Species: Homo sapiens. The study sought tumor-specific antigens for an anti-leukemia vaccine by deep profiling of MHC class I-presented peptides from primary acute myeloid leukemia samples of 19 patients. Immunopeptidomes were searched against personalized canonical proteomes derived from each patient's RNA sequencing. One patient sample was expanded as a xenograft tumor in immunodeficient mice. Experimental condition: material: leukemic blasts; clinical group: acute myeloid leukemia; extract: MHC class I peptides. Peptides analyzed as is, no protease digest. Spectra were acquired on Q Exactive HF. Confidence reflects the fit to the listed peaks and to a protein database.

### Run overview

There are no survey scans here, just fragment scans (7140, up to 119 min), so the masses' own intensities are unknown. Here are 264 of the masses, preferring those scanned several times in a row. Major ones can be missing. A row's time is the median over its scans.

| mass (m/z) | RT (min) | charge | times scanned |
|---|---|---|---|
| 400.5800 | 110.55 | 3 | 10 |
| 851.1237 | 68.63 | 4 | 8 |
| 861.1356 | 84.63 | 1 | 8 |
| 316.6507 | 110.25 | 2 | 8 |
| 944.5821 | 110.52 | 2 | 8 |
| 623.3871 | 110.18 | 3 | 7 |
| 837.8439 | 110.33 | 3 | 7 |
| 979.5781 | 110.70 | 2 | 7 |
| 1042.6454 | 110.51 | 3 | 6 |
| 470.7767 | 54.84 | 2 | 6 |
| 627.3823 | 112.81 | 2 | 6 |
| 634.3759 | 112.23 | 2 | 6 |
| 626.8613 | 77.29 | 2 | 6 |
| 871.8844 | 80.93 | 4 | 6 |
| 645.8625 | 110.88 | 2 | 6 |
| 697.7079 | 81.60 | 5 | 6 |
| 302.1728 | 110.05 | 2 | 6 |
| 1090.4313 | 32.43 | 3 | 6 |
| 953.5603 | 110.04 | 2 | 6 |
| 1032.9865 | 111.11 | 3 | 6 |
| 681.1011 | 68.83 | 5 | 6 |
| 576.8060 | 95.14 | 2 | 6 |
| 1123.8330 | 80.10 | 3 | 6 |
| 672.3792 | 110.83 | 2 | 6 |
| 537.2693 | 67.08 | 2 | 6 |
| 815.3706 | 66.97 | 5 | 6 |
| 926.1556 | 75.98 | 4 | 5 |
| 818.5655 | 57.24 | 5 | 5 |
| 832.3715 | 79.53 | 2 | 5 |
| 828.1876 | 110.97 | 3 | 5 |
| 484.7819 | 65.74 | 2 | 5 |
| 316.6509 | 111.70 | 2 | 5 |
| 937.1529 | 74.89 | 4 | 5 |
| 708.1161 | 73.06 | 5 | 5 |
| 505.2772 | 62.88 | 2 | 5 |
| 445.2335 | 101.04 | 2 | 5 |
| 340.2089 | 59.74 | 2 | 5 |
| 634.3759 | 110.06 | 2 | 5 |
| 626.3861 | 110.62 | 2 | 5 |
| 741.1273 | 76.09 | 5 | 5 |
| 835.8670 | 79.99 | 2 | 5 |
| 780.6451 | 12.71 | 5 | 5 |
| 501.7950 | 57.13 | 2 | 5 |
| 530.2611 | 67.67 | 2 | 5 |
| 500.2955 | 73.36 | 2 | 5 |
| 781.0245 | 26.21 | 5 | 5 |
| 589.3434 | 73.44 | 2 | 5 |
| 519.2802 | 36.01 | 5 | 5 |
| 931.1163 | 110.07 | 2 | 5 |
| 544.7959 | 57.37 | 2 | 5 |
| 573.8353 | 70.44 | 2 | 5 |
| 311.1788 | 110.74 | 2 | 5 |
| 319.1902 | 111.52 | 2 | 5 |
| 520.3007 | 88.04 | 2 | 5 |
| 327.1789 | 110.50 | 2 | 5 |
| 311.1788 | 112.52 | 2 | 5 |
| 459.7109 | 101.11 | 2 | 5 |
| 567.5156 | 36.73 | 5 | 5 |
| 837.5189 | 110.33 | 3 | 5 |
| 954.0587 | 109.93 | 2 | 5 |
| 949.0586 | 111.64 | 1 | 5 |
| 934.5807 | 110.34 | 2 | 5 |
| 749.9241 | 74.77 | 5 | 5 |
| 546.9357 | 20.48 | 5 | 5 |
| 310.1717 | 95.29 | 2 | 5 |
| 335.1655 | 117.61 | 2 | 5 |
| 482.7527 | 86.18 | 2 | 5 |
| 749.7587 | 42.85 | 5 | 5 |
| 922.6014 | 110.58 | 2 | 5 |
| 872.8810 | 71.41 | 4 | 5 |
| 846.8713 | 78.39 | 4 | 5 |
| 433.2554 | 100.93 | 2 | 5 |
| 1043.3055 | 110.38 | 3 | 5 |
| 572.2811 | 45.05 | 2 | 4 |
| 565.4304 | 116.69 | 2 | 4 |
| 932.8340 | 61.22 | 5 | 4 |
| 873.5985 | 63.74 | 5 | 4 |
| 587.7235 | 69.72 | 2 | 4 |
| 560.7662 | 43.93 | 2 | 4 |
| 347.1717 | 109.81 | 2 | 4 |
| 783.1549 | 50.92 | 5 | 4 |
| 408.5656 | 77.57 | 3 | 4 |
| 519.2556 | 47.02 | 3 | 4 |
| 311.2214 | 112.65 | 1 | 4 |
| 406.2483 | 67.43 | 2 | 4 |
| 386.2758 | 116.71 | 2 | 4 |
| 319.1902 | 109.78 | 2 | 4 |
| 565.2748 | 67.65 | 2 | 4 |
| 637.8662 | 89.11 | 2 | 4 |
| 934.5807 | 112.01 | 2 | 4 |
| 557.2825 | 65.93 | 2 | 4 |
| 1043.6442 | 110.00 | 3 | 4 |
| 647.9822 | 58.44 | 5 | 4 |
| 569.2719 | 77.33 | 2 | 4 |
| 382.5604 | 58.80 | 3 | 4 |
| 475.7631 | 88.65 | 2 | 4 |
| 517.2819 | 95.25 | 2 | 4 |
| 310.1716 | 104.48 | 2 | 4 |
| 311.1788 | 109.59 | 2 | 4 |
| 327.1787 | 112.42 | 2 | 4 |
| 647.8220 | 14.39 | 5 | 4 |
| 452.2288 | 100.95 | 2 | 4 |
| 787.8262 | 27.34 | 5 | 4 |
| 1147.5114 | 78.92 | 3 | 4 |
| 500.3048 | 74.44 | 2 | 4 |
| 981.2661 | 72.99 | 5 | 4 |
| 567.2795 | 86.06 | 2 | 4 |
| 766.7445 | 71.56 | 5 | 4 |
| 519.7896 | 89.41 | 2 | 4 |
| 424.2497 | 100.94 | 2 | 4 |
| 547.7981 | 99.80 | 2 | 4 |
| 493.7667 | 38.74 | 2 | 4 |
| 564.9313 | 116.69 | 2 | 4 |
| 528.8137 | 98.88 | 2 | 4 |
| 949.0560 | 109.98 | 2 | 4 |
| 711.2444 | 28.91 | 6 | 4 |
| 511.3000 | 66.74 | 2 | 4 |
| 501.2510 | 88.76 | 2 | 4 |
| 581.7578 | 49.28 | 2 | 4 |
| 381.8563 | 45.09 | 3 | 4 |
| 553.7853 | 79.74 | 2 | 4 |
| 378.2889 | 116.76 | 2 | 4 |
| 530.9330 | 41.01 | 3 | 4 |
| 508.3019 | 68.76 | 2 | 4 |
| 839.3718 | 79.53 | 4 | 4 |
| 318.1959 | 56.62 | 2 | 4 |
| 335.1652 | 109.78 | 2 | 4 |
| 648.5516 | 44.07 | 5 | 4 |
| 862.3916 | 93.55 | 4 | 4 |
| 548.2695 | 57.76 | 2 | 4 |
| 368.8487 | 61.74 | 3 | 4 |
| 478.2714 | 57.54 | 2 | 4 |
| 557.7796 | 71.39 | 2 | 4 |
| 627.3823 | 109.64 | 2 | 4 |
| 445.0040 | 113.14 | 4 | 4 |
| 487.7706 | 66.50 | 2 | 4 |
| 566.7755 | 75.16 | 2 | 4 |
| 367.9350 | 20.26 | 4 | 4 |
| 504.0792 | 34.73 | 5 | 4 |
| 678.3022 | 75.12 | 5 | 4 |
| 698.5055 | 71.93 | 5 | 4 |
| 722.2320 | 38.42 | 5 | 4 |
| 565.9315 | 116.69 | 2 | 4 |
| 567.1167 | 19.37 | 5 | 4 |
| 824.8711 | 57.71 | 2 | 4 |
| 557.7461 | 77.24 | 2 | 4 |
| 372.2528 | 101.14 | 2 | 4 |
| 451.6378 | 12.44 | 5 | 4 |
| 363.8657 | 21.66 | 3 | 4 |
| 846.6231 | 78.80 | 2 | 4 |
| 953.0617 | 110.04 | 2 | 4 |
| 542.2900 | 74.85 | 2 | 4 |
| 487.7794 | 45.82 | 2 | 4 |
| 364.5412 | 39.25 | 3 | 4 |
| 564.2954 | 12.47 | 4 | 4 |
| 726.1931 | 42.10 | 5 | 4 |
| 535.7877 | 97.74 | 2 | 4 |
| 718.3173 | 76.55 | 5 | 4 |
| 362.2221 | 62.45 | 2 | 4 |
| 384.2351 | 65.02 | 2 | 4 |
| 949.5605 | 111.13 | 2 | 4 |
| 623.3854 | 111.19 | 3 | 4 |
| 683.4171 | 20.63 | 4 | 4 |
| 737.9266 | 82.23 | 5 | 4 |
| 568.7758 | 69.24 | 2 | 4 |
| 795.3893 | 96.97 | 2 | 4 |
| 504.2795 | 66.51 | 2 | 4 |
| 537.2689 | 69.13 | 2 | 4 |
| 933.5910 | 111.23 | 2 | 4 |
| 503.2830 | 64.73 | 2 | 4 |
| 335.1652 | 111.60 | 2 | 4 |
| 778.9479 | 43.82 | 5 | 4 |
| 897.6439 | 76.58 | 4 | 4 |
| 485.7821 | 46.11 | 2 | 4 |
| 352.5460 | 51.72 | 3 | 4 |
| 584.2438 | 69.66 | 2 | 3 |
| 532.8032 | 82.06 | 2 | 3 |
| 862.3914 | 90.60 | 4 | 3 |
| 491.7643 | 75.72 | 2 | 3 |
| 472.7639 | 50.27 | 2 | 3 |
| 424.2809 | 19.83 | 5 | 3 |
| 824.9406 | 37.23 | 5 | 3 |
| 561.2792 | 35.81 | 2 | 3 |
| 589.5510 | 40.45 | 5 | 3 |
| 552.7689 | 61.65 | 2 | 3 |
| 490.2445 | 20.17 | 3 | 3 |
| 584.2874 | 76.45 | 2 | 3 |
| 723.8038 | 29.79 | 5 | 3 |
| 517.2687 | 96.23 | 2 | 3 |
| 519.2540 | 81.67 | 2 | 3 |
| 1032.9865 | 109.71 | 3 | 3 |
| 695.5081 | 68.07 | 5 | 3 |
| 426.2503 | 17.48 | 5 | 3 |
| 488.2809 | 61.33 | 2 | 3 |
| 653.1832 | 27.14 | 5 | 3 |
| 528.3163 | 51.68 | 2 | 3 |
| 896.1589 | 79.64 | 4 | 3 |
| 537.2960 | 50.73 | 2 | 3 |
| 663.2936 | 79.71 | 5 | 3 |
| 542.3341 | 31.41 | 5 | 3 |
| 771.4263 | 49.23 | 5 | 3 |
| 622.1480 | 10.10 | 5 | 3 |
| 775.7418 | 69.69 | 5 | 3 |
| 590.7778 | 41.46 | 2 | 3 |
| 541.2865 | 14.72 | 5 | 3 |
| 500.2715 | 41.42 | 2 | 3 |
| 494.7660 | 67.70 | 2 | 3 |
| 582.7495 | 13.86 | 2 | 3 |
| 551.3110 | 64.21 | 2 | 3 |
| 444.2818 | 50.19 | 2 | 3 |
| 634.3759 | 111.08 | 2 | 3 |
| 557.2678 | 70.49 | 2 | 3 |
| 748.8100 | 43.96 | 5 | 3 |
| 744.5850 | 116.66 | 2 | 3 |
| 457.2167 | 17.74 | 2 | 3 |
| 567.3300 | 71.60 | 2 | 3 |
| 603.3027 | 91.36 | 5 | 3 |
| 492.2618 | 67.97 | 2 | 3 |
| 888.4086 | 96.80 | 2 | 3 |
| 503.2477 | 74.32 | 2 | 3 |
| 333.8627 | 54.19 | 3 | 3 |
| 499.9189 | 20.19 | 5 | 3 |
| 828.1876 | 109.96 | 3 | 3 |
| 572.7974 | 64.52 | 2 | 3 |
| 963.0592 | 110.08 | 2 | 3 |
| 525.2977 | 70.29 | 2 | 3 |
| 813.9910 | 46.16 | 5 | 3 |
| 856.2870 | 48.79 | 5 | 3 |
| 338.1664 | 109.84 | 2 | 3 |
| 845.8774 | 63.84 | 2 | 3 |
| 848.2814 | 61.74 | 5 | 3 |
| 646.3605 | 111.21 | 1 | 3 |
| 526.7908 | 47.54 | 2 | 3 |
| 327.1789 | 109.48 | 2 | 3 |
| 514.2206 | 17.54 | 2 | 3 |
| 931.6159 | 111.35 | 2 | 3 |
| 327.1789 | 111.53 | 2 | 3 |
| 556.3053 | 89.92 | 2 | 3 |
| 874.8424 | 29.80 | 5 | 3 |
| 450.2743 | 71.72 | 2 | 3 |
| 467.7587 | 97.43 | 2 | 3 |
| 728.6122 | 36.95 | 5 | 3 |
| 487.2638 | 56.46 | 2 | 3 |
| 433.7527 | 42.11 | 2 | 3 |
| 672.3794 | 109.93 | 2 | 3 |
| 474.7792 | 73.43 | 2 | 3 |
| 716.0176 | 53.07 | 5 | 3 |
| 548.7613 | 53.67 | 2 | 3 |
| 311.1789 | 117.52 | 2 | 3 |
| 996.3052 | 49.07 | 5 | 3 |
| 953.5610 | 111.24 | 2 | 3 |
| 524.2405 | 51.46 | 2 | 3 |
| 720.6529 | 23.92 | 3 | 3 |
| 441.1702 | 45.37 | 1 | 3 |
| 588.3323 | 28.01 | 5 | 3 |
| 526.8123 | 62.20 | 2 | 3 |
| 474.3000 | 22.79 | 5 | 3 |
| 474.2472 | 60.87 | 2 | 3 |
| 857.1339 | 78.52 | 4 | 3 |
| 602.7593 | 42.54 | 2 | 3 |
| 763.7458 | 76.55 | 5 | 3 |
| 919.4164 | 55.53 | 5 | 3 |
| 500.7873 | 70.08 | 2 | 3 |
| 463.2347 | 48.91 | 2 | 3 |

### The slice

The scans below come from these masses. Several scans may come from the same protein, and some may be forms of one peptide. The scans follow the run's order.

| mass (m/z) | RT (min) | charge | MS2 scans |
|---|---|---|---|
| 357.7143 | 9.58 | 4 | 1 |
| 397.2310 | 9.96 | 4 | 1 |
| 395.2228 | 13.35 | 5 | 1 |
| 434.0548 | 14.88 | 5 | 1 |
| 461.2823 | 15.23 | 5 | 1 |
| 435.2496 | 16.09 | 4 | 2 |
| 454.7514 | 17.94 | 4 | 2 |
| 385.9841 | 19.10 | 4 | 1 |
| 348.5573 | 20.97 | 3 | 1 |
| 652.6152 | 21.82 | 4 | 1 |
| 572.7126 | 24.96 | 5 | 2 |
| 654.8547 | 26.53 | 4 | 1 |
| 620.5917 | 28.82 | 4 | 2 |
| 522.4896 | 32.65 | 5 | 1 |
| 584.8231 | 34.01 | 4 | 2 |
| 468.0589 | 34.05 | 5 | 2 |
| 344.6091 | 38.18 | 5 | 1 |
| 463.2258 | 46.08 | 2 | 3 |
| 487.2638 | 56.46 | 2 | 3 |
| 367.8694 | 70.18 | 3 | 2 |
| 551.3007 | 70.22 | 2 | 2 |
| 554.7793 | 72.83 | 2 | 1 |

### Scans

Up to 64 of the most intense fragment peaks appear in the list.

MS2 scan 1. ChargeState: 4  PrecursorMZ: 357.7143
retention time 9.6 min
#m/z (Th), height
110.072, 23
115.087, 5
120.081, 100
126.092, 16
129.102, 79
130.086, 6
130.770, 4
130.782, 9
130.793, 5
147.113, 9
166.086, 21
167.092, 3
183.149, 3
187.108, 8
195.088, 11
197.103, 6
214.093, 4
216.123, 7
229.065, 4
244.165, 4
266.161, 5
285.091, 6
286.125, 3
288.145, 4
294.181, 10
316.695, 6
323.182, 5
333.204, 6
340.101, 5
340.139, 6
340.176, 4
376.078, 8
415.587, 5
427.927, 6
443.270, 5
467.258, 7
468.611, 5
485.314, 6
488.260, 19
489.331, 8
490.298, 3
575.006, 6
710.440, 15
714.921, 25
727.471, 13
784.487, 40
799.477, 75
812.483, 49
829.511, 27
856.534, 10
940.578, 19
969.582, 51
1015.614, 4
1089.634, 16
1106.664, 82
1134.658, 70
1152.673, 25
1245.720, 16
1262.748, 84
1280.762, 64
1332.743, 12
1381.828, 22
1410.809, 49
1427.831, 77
Fragment ions: 166.09: y1; 294.18: y2; 216.12: y3^2; 488.26: y4; 812.48: b8; 940.58: b9; 333.20: b10^3; 1134.66: b11; 1262.75: b12; 197.10: b2-17; 490.30: b10-18^2; 1245.72: b12-17; 784.49: a8; 1106.66: a11; 1427.83: precursor; 323.18: internal KGH; 110.07: immonium H; 120.08: immonium F
Best candidate: GRKSRGLGKGHKF - fairly confident

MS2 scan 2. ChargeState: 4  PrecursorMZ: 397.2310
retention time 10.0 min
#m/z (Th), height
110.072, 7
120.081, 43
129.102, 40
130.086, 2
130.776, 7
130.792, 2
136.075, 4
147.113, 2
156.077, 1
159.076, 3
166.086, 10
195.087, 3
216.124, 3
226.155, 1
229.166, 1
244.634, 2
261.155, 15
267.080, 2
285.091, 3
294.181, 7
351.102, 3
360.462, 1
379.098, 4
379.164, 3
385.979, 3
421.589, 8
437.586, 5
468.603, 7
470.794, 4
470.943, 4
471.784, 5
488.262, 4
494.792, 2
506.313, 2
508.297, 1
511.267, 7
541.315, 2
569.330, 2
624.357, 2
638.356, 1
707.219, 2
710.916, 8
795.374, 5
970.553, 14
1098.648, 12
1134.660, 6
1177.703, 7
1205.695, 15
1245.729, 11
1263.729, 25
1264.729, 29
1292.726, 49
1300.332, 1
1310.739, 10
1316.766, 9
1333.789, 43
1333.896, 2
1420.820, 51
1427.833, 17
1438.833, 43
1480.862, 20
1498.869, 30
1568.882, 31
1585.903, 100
Relative to scan 1, this peptide measures about 158.07 Da heavier. Recurring here: scan 1's y1, y2, y3^2 and y4. Shifted by that mass: that scan's b8 to 970.55 (b10 here), b9 to 1098.65 (b11 here), b11 to 1292.73 (b13 here), b12 to 1420.82 (b14 here).
Fragment ions: 166.09: y1; 294.18: y2; 216.12: y3^2; 488.26: y4; 244.63: y4^2; 1427.83: y13; 1498.87: y14; 159.08: b2; 970.55: b10; 1098.65: b11; 1292.73: b13; 1420.82: b14; 710.92: b14^2; 1480.86: y14-18; 541.32: b11-17^2; 569.33: b12-18^2; 638.36: b13-17^2; 1264.73: a13; 1585.90: precursor; 110.07: immonium H; 120.08: immonium F
Best candidate: SAGRKSRGLGKGHKF - confident

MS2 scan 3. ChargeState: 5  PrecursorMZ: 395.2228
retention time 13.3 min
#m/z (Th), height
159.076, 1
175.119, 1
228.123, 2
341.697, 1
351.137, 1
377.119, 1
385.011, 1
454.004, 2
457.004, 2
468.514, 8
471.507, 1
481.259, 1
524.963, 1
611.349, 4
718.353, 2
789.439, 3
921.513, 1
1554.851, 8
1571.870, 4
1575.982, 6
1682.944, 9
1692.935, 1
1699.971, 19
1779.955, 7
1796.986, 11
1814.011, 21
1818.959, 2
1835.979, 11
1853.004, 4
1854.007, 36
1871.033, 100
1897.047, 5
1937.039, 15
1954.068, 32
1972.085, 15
Fragment ions: 175.12: y1; 1571.87: y11; 1699.97: y12; 1814.01: y13; 1871.03: y14; 159.08: b2; 1554.85: y11-17; 1682.94: y12-17; 1796.99: y13-17; 1854.01: y14-17; 1779.96: b14-18; 1972.09: precursor
Best candidate: TGNKIRYNSKRRHWR - fairly confident

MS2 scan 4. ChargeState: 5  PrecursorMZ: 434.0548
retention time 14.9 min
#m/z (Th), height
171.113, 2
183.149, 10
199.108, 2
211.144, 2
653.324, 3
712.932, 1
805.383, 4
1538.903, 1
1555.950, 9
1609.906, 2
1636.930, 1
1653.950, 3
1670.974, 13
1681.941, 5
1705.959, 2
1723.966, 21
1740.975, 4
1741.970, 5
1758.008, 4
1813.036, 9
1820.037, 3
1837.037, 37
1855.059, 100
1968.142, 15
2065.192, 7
Fragment ions: 1555.95: y13; 1670.97: y14; 1758.01: y15; 1855.06: y16; 1968.14: y17; 2065.19: y18; 199.11: b2; 1653.95: y14-17; 1740.98: y15-17; 1837.04: y16-18; 171.11: a2; 183.15: internal PI-28; 211.14: internal PI; 1741.97: y15-17 isotope
Best candidate: TPIPSDSTRRKGGRRGRRL - fairly confident

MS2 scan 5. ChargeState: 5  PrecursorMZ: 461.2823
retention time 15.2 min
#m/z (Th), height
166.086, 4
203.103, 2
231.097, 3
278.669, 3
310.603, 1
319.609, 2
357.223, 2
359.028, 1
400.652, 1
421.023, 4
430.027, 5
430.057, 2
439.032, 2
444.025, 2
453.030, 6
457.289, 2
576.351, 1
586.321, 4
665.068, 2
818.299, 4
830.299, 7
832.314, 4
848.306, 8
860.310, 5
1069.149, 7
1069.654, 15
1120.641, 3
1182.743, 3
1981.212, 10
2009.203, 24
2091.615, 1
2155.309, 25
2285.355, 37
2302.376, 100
Fragment ions: 166.09: y1; 1120.64: y9; 278.67: b4^2; 1069.65: b9; 357.22: b9^3; 1182.74: b10; 2009.20: b17; 1069.15: b18^2; 1981.21: a17; 576.35: precursor^4; 2302.38: precursor
Best candidate: RRKDAKSVKIKKNKDNVKF - fairly confident

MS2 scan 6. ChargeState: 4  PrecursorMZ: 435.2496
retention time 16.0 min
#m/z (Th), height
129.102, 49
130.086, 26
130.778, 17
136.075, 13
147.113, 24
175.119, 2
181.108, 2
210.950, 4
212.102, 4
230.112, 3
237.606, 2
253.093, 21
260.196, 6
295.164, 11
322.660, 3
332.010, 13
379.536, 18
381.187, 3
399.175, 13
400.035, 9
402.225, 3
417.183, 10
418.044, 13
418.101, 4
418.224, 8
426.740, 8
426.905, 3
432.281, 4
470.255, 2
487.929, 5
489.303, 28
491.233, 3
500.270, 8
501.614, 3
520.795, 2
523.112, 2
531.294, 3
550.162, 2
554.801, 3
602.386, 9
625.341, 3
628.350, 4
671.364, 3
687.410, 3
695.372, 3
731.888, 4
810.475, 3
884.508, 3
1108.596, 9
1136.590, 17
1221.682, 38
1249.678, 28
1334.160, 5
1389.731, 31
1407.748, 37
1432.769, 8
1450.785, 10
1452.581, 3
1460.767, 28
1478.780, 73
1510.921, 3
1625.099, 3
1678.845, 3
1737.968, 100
Fragment ions: 147.11: y1; 260.20: y2; 432.28: y4; 489.30: y5; 602.39: y6; 810.48: y8; 253.09: b2; 381.19: b3; 500.27: b8^2; 1136.59: b9; 379.54: b9^3; 1249.68: b10; 625.34: b10^2; 1407.75: b12; 1478.78: b13; 531.29: b14^3; 129.10: y1-18; 130.09: y1-17; 491.23: b4-18; 1389.73: b12-18; 695.37: b12-18^2; 1460.77: b13-18; 1108.60: a9; 1221.68: a10; 1450.79: a13; 1737.97: precursor; 212.10: internal GTA-18; 230.11: internal GTA; 136.08: immonium Y
Best candidate: HDKQYKKAHLGTALK - confident

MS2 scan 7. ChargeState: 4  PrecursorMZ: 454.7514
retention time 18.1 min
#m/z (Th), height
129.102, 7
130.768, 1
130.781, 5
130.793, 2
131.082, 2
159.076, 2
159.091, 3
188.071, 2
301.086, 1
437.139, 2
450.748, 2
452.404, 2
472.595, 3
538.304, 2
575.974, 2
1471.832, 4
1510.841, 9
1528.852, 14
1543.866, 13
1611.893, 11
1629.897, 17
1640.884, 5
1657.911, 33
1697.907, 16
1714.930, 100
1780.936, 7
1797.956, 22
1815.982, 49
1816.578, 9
Compared with scan 3, this peptide measures about 156.10 Da lighter. Recurring here: scan 3's b2. Shifted by that mass: that scan's y12 to 1543.87 (y11 here), y13 to 1657.91 (y12 here), y14 to 1714.93 (y13 here).
Fragment ions: 472.60: y10^3; 1543.87: y11; 1657.91: y12; 1714.93: y13; 159.08: b2; 1611.89: b13; 1640.88: y12-17; 1697.91: y13-17; 131.08: a2; 1815.98: precursor; 159.09: immonium W
Best candidate: TGNKIRYNSKRRHW - fairly confident

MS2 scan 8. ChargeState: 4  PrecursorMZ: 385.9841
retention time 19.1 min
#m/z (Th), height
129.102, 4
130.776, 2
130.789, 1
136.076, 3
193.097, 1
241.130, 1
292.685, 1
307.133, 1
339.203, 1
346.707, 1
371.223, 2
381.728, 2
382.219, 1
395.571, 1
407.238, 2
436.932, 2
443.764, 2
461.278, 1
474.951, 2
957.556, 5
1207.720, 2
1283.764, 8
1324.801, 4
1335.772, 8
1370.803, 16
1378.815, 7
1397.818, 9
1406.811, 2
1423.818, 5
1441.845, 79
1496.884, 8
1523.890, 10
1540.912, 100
Fragment ions: 443.76: y8^2; 957.56: y9; 1283.76: y12; 292.69: b5^2; 407.24: b8^2; 241.13: b2-17; 1207.72: b11-17; 1335.77: b12-17; 1406.81: b13-17; 381.73: precursor-17^4; 1540.91: precursor
Best candidate: TRIGRAGTVRRQAV - fairly confident

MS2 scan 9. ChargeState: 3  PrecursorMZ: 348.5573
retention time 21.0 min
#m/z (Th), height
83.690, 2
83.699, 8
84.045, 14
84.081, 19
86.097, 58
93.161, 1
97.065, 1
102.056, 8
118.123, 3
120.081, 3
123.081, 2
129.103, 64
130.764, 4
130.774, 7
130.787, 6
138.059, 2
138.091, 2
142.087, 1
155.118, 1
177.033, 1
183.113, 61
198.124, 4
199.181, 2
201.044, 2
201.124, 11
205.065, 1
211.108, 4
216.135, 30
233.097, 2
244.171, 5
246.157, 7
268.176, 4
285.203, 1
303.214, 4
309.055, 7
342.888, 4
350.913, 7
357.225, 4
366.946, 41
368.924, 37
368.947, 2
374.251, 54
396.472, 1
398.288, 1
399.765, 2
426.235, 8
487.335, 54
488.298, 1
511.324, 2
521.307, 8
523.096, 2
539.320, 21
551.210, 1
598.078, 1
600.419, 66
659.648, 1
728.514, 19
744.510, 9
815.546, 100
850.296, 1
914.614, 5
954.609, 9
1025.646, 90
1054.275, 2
Fragment ions: 246.16: y2; 374.25: y3; 487.34: y4; 244.17: y4^2; 600.42: y5; 728.51: y6; 815.55: y7; 914.61: y8; 954.61: b8; 357.23: y3-17; 211.11: b2-18; 426.24: b4-18; 539.32: b5-18; 102.06: a1; 201.12: a2; 198.12: internal SK-18; 216.14: internal SK; 285.20: internal KR; 398.29: internal IKR; 84.05: immonium E-18; 84.08: immonium K-17; 86.10: immonium L/I
Best candidate: EVSKIIKRA - confident

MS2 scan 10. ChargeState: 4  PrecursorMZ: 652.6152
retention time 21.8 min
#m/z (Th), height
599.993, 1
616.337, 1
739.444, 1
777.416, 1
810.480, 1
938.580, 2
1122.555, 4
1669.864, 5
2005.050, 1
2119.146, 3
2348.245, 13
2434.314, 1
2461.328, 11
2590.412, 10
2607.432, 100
Compared with scan 6, the neutral mass is about 869.46 Da heavier. Recurring here: scan 6's y8. Shifted by that mass: scan 6's b2 to 1122.56 (b8 here), b10 to 2119.15 (b16 here), b13 to 2348.25 (b19 here).
Fragment ions: 739.44: y7; 810.48: y8; 938.58: y9; 1122.56: b8; 1669.86: b12; 599.99: b13^3; 2119.15: b16; 2348.25: b19; 2461.33: b20; 2434.31: y20-17; 2607.43: precursor
Best candidate: RRDQKWHDKQYKKAHLGTALK - fairly confident

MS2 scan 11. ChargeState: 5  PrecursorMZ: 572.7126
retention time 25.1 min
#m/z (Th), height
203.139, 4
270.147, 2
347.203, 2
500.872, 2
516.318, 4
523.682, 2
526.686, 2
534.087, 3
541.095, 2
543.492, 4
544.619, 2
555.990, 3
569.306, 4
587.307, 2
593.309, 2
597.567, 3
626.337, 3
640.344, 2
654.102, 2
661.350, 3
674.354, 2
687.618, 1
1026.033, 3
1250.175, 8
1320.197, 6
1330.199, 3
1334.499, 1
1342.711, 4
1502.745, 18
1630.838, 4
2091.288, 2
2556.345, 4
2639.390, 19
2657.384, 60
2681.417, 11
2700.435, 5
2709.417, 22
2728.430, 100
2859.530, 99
Fragment ions: 203.14: y2; 347.20: b5^2; 270.15: b6^3; 1502.75: b11; 1630.84: b12; 1250.18: b19^2; 2556.35: b20; 2657.38: b21; 2728.43: b22; 2639.39: b21-18; 1320.20: b21-18^2; 2700.44: a22; 569.31: precursor-17^5; 2859.53: precursor
Best candidate: RSHRRDQKWHDKQYKKAHLGTAL - fairly confident

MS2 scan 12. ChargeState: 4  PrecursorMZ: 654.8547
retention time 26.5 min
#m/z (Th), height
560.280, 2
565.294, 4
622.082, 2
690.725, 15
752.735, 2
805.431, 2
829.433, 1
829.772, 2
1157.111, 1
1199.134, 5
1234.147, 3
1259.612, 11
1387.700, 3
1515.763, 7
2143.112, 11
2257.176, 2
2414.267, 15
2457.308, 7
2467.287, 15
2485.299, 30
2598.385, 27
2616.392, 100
Against scan 11, this peptide measures about 243.14 Da lighter. Moved by the same mass: that scan's b11 to 1259.61 (b9 here), b12 to 1387.70 (b10 here), b21 to 2414.27 (b19 here), b22 to 2485.30 (b20 here).
Fragment ions: 565.29: b4; 1259.61: b9; 1387.70: b10; 1515.76: b11; 560.28: b12^3; 2143.11: b16; 752.74: b17^3; 1157.11: b18^2; 2414.27: b19; 2485.30: b20; 2467.29: b20-18; 1234.15: b20-18^2; 2457.31: a20; 2616.39: precursor
Best candidate: HRRDQKWHDKQYKKAHLGTAL - confident

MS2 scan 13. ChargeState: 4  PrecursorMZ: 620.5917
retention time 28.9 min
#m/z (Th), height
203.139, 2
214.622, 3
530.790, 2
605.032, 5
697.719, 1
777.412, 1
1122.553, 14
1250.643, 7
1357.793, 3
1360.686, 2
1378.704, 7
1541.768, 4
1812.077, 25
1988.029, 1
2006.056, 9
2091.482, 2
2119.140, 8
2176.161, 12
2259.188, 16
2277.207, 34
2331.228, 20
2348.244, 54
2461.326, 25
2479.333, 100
Relative to scan 10, this peptide measures about 128.09 Da lighter. Shared peaks include scan 10's b8, b16 and b19. Shifted by that mass: scan 10's b12 to 1541.77 (b11 here).
Fragment ions: 203.14: y2; 1357.79: y12; 214.62: b3^2; 1122.55: b8; 1250.64: b9; 1378.70: b10; 1541.77: b11; 2006.06: b15; 2119.14: b16; 2176.16: b17; 2277.21: b18; 2348.24: b19; 1360.69: b10-18; 1988.03: b15-18; 2259.19: b18-18; 2331.23: b19-17; 2479.33: precursor
Best candidate: RRDQKWHDKQYKKAHLGTAL - confident

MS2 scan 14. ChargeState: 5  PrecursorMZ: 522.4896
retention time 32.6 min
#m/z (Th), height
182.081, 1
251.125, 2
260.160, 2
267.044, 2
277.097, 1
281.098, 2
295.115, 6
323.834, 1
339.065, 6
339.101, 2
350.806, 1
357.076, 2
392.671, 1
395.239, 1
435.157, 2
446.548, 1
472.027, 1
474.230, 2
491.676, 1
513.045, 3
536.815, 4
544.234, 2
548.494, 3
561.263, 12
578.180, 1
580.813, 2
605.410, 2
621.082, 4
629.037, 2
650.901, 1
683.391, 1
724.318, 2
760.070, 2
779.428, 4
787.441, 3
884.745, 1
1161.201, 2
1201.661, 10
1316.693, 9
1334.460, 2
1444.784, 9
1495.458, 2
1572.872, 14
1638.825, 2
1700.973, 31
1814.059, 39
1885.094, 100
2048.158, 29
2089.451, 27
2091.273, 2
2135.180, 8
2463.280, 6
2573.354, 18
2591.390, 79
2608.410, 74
Fragment ions: 536.82: y9^2; 1201.66: y10; 1316.69: y11; 1444.78: y12; 1572.87: y13; 1700.97: y14; 1814.06: y15; 1885.09: y16; 629.04: y16^3; 2048.16: y17; 683.39: y17^3; 2135.18: y18; 779.43: y20^3; 474.23: b5; 561.26: b6; 724.32: b7; 2463.28: y22-17; 544.23: b6-17; 2608.41: precursor
Best candidate: KGSSNSYAIKKKDELERVAKSNR - confident

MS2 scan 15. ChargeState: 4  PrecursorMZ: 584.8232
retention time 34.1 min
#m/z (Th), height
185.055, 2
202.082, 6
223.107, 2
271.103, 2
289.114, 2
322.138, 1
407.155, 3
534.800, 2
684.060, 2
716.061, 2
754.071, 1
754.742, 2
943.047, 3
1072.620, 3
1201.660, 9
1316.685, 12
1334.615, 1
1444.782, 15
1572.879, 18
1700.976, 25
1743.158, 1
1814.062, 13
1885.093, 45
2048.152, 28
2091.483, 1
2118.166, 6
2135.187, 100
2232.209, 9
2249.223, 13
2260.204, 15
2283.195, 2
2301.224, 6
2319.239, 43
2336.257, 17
Against scan 14, this peptide measures about 272.15 Da lighter. The peaks in common include scan 14's y10, y11, y12, y13, y14, y15, y16 and y18. Shifted by that mass: scan 14's b5 to 202.08 (b2 here), b6 to 289.11 (b3 here).
Fragment ions: 1072.62: y9; 1201.66: y10; 1316.69: y11; 1444.78: y12; 1572.88: y13; 1700.98: y14; 1814.06: y15; 1885.09: y16; 943.05: y16^2; 2135.19: y18; 2249.22: y19; 202.08: b2; 289.11: b3; 2118.17: y18-17; 2232.21: y19-17; 185.06: b2-17; 271.10: b3-18; 2336.26: precursor; 322.14: internal SYA
Best candidate: SNSYAIKKKDELERVAKSNR - confident

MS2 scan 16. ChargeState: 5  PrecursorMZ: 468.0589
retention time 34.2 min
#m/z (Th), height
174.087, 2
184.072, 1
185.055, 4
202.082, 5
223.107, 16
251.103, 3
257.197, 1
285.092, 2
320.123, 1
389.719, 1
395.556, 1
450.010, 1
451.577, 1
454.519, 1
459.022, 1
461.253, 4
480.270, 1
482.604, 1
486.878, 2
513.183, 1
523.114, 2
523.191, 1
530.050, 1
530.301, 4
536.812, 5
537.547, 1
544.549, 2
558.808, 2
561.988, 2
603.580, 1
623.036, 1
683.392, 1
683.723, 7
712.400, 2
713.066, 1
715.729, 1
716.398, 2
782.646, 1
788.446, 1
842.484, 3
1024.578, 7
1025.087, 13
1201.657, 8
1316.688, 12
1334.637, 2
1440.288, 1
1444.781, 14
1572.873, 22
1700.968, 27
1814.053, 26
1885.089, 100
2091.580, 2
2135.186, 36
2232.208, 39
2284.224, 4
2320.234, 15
Same neutral mass as scan 15, at another charge and at about the same time. The peaks in common include that scan's y10, y11, y12, y13, y14, y15, y16 and y18.
Fragment ions: 480.27: y8^2; 536.81: y9^2; 1201.66: y10; 1316.69: y11; 1444.78: y12; 1572.87: y13; 1700.97: y14; 1814.05: y15; 1885.09: y16; 683.39: y17^3; 2135.19: y18; 712.40: y18^3; 202.08: b2; 2232.21: y19-17; 184.07: b2-18; 185.06: b2-17; 174.09: a2; 223.11: internal SY-28; 251.10: internal SY; 257.20: internal KK
Best candidate: SNSYAIKKKDELERVAKSNR - confident

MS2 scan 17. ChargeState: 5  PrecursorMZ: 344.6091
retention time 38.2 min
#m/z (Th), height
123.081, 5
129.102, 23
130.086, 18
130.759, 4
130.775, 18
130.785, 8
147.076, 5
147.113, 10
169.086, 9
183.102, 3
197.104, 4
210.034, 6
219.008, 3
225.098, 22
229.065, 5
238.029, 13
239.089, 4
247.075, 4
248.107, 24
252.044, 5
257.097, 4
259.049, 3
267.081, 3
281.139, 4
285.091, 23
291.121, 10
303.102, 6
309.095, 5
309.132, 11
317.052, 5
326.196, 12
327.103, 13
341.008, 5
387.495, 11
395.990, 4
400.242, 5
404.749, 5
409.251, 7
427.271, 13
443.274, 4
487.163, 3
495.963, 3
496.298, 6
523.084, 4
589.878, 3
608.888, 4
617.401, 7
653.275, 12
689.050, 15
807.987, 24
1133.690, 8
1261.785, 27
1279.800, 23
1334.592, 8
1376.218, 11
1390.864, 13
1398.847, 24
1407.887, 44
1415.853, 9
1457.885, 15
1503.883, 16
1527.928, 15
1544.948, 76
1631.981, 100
Fragment ions: 147.11: y1; 589.88: y9^2; 1279.80: y10; 427.27: y10^3; 1407.89: y11; 1544.95: y12; 1631.98: y13; 129.10: y1-18; 130.09: y1-17; 1261.79: y10-18; 1390.86: y11-17; 1527.93: y12-17; 807.99: y13-17^2; 147.08: a2; 341.01: precursor-18^5; 197.10: internal SH-28; 225.10: internal SH
Best candidate: SSHKTFRIKRFLAK - fairly confident

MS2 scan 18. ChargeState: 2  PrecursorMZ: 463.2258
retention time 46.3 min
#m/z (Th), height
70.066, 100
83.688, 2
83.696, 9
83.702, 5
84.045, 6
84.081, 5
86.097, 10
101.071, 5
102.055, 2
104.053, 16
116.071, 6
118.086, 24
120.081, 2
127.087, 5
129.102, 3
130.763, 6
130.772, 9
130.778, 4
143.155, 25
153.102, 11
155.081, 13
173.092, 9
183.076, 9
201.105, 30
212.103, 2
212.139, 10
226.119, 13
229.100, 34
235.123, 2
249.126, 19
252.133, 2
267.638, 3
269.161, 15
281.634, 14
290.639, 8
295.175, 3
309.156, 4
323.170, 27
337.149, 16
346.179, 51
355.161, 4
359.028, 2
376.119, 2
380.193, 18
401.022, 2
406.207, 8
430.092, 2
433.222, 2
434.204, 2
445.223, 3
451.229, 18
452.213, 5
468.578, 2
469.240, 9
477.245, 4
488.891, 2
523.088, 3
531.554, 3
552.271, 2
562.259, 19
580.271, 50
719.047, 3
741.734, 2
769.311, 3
Fragment ions: 118.09: y1; 249.13: y2; 346.18: y3; 355.16: b4; 452.21: b5; 580.27: b6; 183.08: b2-18; 337.15: b4-18; 434.20: b5-18; 562.26: b6-18; 102.06: a1; 173.09: a2; 127.09: internal GP-28; 155.08: internal GP; 201.11: internal PM-28; 226.12: internal PQ; 229.10: internal PM; 252.13: internal GPP; 323.17: internal PPQ; 380.19: internal GPPQ; 70.07: immonium P; 84.05: immonium E-18; 101.07: immonium Q; 104.05: immonium M
Best candidate: EAGPPQPMV - confident

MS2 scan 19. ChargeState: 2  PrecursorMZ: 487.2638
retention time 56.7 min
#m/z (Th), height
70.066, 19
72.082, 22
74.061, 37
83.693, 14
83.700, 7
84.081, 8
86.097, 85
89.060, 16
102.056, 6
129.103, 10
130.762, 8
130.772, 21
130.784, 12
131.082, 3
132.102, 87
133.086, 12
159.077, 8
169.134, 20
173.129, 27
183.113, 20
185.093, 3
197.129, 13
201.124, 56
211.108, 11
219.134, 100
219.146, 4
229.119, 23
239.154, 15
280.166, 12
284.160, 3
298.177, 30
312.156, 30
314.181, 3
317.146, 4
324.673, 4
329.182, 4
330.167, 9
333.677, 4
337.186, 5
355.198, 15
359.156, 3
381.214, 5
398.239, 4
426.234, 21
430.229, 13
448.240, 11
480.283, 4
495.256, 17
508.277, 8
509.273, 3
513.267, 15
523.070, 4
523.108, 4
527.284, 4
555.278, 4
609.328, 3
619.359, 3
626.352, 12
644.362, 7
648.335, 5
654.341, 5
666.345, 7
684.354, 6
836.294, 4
Fragment ions: 132.10: y1; 219.13: y2; 329.18: b3; 426.23: b4; 513.27: b5; 626.35: b6; 201.12: y2-18; 330.17: y3-18; 312.16: b3-17; 495.26: b5-18; 609.33: b6-17; 74.06: a1; 398.24: a4; 169.13: internal VP-28; 185.09: internal PS; 197.13: internal VP; 280.17: internal PSL-18; 284.16: internal VPS; 298.18: internal PSL; 70.07: immonium P; 72.08: immonium V; 86.10: immonium L/I; 102.06: immonium E
Best candidate: TQVPSLESL - fairly confident; or TVQPSLESL - doubtful
These differ by one swap of neighbours.

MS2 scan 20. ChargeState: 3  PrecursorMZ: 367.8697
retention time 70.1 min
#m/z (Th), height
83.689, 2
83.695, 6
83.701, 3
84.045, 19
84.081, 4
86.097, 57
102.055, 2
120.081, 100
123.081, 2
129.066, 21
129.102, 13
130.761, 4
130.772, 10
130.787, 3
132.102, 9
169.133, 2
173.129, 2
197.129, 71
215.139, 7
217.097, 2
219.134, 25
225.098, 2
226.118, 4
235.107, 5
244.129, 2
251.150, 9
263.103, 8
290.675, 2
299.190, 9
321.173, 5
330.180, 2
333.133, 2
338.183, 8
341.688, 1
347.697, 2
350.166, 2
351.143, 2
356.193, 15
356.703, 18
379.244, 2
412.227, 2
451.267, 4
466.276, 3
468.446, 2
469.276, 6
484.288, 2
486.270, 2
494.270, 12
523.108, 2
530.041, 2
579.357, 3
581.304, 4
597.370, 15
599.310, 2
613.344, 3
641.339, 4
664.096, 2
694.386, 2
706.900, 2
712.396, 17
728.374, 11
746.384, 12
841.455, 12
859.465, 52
Fragment ions: 132.10: y1; 219.13: y2; 356.19: y3; 469.28: y4; 597.37: y5; 299.19: y5^2; 712.40: y6; 356.70: y6^2; 859.47: y7; 338.18: y3-18; 451.27: y4-18; 579.36: y5-18; 290.68: y5-17^2; 694.39: y6-18; 347.70: y6-18^2; 841.46: y7-18; 102.06: a1; 215.14: a2; 225.10: internal HS; 235.11: internal FD-28; 244.13: internal DK; 251.15: internal IH; 263.10: internal FD; 379.24: internal KIH; 466.28: internal KIHS; 494.27: internal DKIH; 84.05: immonium E-18; 84.08: immonium K-17; 86.10: immonium L/I; 120.08: immonium F
Best candidate: EIFDKIHSL - confident

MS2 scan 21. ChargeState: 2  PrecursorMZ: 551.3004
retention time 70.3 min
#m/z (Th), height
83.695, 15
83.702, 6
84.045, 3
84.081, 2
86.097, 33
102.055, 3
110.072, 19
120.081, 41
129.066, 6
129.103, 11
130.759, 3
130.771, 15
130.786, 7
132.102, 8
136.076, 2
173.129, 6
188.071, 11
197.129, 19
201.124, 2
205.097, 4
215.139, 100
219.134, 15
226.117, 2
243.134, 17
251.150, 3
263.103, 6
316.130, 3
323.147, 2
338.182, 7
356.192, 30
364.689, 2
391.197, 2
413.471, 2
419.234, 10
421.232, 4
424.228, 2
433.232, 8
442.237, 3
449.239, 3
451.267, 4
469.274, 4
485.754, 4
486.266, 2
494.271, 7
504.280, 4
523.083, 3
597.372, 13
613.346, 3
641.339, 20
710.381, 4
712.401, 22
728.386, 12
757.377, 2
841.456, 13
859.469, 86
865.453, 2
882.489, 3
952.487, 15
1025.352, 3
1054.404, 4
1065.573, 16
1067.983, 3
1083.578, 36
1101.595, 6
The same neutral mass as scan 20, in a different charge state and at about the same time. The peaks in common include scan 20's y1, y2, y3, y4, y5, y6 and y7.
Fragment ions: 132.10: y1; 219.13: y2; 356.19: y3; 469.27: y4; 597.37: y5; 712.40: y6; 859.47: y7; 243.13: b2; 442.24: b7^2; 485.75: b8^2; 201.12: y2-18; 338.18: y3-18; 451.27: y4-18; 841.46: y7-18; 421.23: y7-18^2; 865.45: b7-18; 433.23: b7-18^2; 952.49: b8-18; 102.06: a1; 215.14: a2; 1101.60: precursor; 251.15: internal IH; 263.10: internal FD; 391.20: internal FDK; 494.27: internal DKIH; 504.28: internal IFDK; 84.05: immonium E-18; 84.08: immonium K-17; 86.10: immonium L/I; 110.07: immonium H; 120.08: immonium F
Best candidate: EIFDKIHSL - confident

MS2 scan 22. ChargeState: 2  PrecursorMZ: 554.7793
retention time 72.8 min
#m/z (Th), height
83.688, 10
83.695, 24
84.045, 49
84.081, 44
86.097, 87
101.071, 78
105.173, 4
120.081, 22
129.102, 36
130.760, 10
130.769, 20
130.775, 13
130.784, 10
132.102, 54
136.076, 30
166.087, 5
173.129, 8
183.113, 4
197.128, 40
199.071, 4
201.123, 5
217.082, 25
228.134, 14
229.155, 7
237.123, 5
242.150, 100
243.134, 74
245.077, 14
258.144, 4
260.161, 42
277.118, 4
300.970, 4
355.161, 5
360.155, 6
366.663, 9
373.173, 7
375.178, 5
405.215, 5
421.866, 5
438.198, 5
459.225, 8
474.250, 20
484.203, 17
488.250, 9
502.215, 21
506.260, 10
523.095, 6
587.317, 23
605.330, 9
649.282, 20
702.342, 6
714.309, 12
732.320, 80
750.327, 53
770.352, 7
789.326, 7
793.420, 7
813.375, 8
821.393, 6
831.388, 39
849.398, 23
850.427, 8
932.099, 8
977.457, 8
Fragment ions: 132.10: y1; 260.16: y2; 245.08: b2; 373.17: b3; 502.22: b4; 649.28: b5; 750.33: b6; 849.40: b7; 977.46: b8; 242.15: y2-18; 243.13: y2-17; 355.16: b3-18; 484.20: b4-18; 732.32: b6-18; 366.66: b6-18^2; 831.39: b7-18; 217.08: a2; 173.13: internal TV-28; 183.11: internal TV-18; 201.12: internal TV; 228.13: internal VQ; 258.14: internal EK; 277.12: internal EF; 405.22: internal KEF; 506.26: internal KEFT; 84.05: immonium E-18; 84.08: immonium K-17; 86.10: immonium L/I; 101.07: immonium Q; 120.08: immonium F
Best candidate: DEKEFTVQI - confident

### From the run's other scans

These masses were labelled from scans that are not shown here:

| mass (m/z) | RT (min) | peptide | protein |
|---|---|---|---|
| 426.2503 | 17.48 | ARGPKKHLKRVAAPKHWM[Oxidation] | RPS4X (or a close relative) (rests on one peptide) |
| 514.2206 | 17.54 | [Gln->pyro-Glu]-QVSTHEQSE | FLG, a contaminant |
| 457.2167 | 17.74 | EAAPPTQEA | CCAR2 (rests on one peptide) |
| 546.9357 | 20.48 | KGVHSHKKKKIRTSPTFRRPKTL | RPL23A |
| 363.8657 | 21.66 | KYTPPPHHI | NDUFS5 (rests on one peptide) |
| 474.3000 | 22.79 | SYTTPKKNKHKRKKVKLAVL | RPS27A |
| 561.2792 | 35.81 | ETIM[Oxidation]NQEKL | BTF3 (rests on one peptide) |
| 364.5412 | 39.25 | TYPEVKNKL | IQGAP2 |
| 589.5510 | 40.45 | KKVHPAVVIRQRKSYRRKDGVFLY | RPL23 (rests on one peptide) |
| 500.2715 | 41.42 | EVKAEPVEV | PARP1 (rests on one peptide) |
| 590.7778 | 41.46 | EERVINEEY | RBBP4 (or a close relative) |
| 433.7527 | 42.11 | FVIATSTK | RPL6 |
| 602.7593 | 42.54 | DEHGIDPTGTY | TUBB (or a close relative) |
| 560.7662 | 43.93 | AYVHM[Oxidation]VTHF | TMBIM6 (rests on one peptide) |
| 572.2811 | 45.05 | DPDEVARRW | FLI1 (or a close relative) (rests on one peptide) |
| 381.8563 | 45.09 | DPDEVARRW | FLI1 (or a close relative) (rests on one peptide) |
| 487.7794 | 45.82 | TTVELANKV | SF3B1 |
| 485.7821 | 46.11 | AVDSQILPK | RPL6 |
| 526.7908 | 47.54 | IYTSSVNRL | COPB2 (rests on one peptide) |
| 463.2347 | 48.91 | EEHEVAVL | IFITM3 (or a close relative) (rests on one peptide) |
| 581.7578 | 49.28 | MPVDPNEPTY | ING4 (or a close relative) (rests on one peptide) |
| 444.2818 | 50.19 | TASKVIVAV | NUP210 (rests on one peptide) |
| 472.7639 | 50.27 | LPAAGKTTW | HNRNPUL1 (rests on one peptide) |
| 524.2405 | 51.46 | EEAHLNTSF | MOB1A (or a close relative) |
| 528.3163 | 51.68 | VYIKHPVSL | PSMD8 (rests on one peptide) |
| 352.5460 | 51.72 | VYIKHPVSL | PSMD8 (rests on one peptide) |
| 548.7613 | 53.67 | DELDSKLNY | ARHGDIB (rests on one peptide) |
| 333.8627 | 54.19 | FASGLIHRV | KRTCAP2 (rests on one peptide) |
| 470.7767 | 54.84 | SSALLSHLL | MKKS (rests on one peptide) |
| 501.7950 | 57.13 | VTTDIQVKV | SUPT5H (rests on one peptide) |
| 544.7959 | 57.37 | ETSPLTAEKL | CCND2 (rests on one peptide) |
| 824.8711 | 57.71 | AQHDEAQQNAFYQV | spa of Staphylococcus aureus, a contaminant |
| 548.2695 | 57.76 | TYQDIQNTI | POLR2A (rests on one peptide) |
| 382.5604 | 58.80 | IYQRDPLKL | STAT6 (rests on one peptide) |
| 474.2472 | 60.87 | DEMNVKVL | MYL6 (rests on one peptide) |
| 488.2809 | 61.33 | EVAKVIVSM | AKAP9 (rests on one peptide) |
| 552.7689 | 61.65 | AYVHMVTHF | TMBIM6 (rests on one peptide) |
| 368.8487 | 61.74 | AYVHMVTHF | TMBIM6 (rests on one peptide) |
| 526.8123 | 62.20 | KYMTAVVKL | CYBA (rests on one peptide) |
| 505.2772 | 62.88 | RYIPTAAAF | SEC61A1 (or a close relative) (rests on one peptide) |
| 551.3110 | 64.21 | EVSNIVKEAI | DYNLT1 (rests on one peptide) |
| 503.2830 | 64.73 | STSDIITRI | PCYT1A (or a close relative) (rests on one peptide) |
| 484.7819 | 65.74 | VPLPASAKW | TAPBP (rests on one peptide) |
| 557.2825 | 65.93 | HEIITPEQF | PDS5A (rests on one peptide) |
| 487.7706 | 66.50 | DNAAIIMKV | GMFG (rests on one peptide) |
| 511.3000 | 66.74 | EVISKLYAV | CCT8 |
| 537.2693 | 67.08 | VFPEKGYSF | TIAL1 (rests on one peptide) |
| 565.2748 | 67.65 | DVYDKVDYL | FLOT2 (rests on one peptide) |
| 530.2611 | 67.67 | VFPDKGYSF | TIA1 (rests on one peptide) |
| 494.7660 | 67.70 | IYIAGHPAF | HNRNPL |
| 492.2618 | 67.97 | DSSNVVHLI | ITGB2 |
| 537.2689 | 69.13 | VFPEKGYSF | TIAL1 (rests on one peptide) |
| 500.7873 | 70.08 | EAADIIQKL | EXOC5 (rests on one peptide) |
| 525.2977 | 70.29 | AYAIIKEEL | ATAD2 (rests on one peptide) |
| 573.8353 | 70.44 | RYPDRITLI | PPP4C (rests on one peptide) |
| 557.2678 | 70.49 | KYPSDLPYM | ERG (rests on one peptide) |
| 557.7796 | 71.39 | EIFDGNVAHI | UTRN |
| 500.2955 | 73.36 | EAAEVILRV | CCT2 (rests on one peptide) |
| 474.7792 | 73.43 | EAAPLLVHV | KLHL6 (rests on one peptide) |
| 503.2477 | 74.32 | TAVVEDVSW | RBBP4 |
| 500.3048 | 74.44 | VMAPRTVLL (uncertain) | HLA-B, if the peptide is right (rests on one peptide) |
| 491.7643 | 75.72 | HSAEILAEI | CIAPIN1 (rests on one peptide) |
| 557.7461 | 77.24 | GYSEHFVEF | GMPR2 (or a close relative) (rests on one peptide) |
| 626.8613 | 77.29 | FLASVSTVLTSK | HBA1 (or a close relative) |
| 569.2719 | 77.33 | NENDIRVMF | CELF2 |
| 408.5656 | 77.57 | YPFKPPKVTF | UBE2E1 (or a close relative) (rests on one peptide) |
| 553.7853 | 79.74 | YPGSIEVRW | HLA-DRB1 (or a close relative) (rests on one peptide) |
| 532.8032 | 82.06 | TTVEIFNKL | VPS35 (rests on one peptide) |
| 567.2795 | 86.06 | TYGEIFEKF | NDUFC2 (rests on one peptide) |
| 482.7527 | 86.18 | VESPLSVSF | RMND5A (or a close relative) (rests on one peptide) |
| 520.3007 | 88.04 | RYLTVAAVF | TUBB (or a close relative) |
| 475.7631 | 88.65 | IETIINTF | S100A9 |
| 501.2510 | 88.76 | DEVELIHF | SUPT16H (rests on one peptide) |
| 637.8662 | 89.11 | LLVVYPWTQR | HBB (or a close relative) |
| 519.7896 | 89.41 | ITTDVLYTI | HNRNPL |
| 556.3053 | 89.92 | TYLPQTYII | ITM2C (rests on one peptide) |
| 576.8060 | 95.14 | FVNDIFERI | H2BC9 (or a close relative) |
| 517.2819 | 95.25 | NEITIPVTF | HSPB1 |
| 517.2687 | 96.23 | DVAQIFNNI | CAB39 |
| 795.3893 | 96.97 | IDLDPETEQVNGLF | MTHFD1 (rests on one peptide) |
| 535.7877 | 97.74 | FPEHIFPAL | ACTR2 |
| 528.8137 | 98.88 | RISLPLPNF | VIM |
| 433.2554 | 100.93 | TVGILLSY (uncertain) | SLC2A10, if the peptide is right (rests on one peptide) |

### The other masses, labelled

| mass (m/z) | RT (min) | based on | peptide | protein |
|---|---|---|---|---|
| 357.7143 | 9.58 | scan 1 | GRKSRGLGKGHKF | RPL15 |
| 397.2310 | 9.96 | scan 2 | SAGRKSRGLGKGHKF | RPL15 |
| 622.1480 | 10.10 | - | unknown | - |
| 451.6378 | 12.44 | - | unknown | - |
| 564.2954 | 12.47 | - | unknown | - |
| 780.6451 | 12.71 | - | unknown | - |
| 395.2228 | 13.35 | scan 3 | TGNKIRYNSKRRHWR | RPL39 |
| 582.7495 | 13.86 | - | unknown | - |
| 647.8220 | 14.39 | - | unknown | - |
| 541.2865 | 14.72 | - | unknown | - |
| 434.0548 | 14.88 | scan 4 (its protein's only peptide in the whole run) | TPIPSDSTRRKGGRRGRRL | RPS14 (rests on one peptide) |
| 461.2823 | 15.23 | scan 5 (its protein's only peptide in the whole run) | RRKDAKSVKIKKNKDNVKF | RPL38 (rests on one peptide) |
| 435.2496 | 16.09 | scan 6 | HDKQYKKAHLGTALK | RPS23 |
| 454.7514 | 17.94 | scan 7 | TGNKIRYNSKRRHW | RPL39 (or a close relative) |
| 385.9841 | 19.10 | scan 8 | TRIGRAGTVRRQAV | RPS5 |
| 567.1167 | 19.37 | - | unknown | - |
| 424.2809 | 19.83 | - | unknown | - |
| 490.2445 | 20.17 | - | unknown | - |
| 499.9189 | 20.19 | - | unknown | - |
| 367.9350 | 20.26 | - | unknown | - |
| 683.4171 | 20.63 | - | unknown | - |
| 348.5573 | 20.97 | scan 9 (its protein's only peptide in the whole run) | EVSKIIKRA | OGA (rests on one peptide) |
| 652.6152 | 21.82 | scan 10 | RRDQKWHDKQYKKAHLGTALK | RPS23 |
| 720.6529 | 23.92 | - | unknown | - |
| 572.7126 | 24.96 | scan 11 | RSHRRDQKWHDKQYKKAHLGTAL | RPS23 |
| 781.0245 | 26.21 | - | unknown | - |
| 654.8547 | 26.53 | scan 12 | HRRDQKWHDKQYKKAHLGTAL | RPS23 |
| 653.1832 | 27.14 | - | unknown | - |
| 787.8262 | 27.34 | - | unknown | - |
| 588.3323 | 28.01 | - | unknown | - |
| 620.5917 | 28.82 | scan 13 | RRDQKWHDKQYKKAHLGTAL | RPS23 |
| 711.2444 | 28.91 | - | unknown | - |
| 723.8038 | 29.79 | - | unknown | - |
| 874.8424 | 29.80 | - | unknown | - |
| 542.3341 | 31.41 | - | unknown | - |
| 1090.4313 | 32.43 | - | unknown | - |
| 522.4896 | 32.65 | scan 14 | KGSSNSYAIKKKDELERVAKSNR | RPS5 |
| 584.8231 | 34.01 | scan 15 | SNSYAIKKKDELERVAKSNR | RPS5 |
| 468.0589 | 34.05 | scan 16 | SNSYAIKKKDELERVAKSNR | RPS5 |
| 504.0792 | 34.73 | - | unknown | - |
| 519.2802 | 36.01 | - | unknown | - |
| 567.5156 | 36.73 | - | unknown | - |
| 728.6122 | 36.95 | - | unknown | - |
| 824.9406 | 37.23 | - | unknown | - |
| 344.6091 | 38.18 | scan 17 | SSHKTFRIKRFLAK | RPL39 |
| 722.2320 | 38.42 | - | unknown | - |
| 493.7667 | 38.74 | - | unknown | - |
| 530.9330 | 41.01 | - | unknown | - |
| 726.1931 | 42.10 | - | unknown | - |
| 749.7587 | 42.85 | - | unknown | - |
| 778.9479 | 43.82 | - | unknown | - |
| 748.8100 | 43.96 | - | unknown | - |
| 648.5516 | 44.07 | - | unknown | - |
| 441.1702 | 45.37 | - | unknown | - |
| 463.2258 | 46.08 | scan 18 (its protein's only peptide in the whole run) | EAGPPQPMV | PBXIP1 (rests on one peptide) |
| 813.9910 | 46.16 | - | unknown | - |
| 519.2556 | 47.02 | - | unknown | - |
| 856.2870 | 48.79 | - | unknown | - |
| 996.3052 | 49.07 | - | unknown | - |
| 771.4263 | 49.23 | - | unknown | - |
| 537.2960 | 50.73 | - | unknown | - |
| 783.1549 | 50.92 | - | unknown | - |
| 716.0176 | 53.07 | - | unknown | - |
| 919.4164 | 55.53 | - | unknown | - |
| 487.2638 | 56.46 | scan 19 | TQVPSLESL | CHD8 |
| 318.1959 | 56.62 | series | likely an ethoxylated polymer, in a series with steps of C2H4O | - |
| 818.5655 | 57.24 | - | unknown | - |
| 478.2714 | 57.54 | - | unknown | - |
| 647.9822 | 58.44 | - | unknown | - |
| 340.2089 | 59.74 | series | likely an ethoxylated polymer, in a series with steps of C2H4O | - |
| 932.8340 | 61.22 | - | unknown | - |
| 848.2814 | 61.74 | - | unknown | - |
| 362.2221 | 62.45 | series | likely an ethoxylated polymer, in a series with steps of C2H4O | - |
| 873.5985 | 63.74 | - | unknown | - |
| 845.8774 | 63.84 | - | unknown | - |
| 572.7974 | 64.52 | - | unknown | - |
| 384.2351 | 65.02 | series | likely an ethoxylated polymer, in a series with steps of C2H4O | - |
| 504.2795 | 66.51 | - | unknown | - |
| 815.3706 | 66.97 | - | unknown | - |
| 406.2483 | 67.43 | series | likely an ethoxylated polymer, in a series with steps of C2H4O | - |
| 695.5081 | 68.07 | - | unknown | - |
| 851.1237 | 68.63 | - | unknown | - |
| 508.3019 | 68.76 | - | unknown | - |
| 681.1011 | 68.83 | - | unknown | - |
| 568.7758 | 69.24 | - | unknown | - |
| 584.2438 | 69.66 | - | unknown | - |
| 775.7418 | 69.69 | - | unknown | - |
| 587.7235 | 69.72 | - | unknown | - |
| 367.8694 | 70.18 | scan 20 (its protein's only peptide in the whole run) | EIFDKIHSL | GLE1 (rests on one peptide) |
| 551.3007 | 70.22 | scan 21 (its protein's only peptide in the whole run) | EIFDKIHSL | GLE1 (rests on one peptide) |
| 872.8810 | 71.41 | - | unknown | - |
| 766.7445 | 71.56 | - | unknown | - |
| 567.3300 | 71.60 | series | likely an ethoxylated polymer, in a series with steps of C2H4O | - |
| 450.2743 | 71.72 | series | likely an ethoxylated polymer, in a series with steps of C2H4O | - |
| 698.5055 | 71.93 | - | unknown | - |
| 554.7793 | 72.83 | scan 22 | DEKEFTVQI | CHD8 |
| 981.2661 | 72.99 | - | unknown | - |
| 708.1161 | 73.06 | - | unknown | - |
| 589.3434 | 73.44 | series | likely an ethoxylated polymer, in a series with steps of C2H4O | - |
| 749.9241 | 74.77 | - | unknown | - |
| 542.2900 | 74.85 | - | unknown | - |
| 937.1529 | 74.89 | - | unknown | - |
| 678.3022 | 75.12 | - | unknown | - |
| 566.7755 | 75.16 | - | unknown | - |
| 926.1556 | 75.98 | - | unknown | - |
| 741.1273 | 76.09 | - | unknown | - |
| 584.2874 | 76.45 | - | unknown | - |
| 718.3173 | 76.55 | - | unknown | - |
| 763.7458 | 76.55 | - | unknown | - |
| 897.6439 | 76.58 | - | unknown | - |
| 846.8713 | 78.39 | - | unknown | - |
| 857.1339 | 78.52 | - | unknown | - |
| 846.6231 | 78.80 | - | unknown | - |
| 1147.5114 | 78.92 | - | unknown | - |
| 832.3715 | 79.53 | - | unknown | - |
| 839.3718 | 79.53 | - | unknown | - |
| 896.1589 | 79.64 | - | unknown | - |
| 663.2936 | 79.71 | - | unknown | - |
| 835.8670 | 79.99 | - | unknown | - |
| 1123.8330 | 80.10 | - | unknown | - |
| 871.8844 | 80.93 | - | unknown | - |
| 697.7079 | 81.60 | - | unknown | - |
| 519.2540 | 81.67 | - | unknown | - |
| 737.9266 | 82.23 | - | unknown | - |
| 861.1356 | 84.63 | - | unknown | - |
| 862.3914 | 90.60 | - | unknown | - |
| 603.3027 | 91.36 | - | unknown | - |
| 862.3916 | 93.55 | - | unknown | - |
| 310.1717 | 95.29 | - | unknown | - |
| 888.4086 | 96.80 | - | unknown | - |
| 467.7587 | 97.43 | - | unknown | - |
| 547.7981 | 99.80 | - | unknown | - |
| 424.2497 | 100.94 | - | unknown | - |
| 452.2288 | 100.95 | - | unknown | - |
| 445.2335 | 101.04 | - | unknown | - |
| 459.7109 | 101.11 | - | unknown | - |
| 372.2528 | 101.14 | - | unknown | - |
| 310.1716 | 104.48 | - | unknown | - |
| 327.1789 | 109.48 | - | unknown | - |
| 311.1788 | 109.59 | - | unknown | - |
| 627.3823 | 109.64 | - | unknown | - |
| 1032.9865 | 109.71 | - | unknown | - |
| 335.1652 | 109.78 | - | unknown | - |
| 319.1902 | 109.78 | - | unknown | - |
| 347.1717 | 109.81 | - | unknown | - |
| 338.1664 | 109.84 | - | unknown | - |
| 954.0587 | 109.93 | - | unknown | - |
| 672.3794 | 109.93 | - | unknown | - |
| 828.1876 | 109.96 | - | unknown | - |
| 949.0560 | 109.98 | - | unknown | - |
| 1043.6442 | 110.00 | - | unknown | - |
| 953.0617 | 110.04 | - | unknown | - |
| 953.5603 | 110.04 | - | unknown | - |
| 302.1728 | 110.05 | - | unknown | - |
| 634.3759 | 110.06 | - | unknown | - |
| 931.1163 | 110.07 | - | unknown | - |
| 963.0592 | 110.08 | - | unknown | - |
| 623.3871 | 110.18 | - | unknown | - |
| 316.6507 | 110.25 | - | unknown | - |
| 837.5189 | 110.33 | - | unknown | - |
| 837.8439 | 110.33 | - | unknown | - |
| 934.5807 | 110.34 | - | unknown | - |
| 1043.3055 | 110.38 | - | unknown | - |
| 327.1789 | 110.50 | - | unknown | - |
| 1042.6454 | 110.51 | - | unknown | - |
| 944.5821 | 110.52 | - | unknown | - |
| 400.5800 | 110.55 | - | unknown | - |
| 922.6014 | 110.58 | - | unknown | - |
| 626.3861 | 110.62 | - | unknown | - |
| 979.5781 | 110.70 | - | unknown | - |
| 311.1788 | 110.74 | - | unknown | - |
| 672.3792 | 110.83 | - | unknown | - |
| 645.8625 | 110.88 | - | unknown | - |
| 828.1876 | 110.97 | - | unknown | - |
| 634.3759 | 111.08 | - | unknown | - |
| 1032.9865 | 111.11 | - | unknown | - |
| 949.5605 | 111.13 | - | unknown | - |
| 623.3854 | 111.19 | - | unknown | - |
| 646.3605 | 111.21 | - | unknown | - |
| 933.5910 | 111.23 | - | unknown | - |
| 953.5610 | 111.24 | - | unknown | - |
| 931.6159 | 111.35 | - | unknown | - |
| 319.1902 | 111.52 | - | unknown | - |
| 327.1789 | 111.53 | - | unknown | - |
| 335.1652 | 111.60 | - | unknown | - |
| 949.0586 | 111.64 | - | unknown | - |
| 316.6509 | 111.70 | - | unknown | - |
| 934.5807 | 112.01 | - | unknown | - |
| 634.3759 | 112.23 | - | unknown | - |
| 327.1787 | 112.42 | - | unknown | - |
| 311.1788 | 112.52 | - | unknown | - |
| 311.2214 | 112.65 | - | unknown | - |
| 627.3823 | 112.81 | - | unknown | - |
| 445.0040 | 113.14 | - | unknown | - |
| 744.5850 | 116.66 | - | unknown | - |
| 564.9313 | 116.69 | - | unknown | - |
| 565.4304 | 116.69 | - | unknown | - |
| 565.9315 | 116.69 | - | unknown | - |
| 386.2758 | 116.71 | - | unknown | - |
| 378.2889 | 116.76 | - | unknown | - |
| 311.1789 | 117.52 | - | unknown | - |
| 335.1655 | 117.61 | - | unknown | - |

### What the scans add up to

- Scans 1 and 2: 2 peptides of Large ribosomal subunit protein eL15 (RPL15, P61313). These scans cover residues 166-180 of its 204 residues.
- Scans 3, 7 and 17: 3 peptides of Large ribosomal subunit protein eL39 (RPL39, P62891). These scans cover residues 2-15 and 31-45 of its 51 residues. 1 of the peptides could also come from a close relative.
- Scans 6, 10, 11, 12 and 13: 5 peptides of Small ribosomal subunit protein uS12 (RPS23, P62266). These scans cover residues 14-37 of its 143 residues.
- Scans 8, 14, 15 and 16: 3 peptides of Small ribosomal subunit protein uS7 (RPS5, P46782). These scans cover residues 126-139 and 182-204 of its 204 residues.
- Scans 19 and 22: 2 peptides of Chromodomain-helicase-DNA-binding protein 8 (CHD8, Q9HCK8). These scans cover residues 2014-2022 and 2247-2255 of its 2581 residues.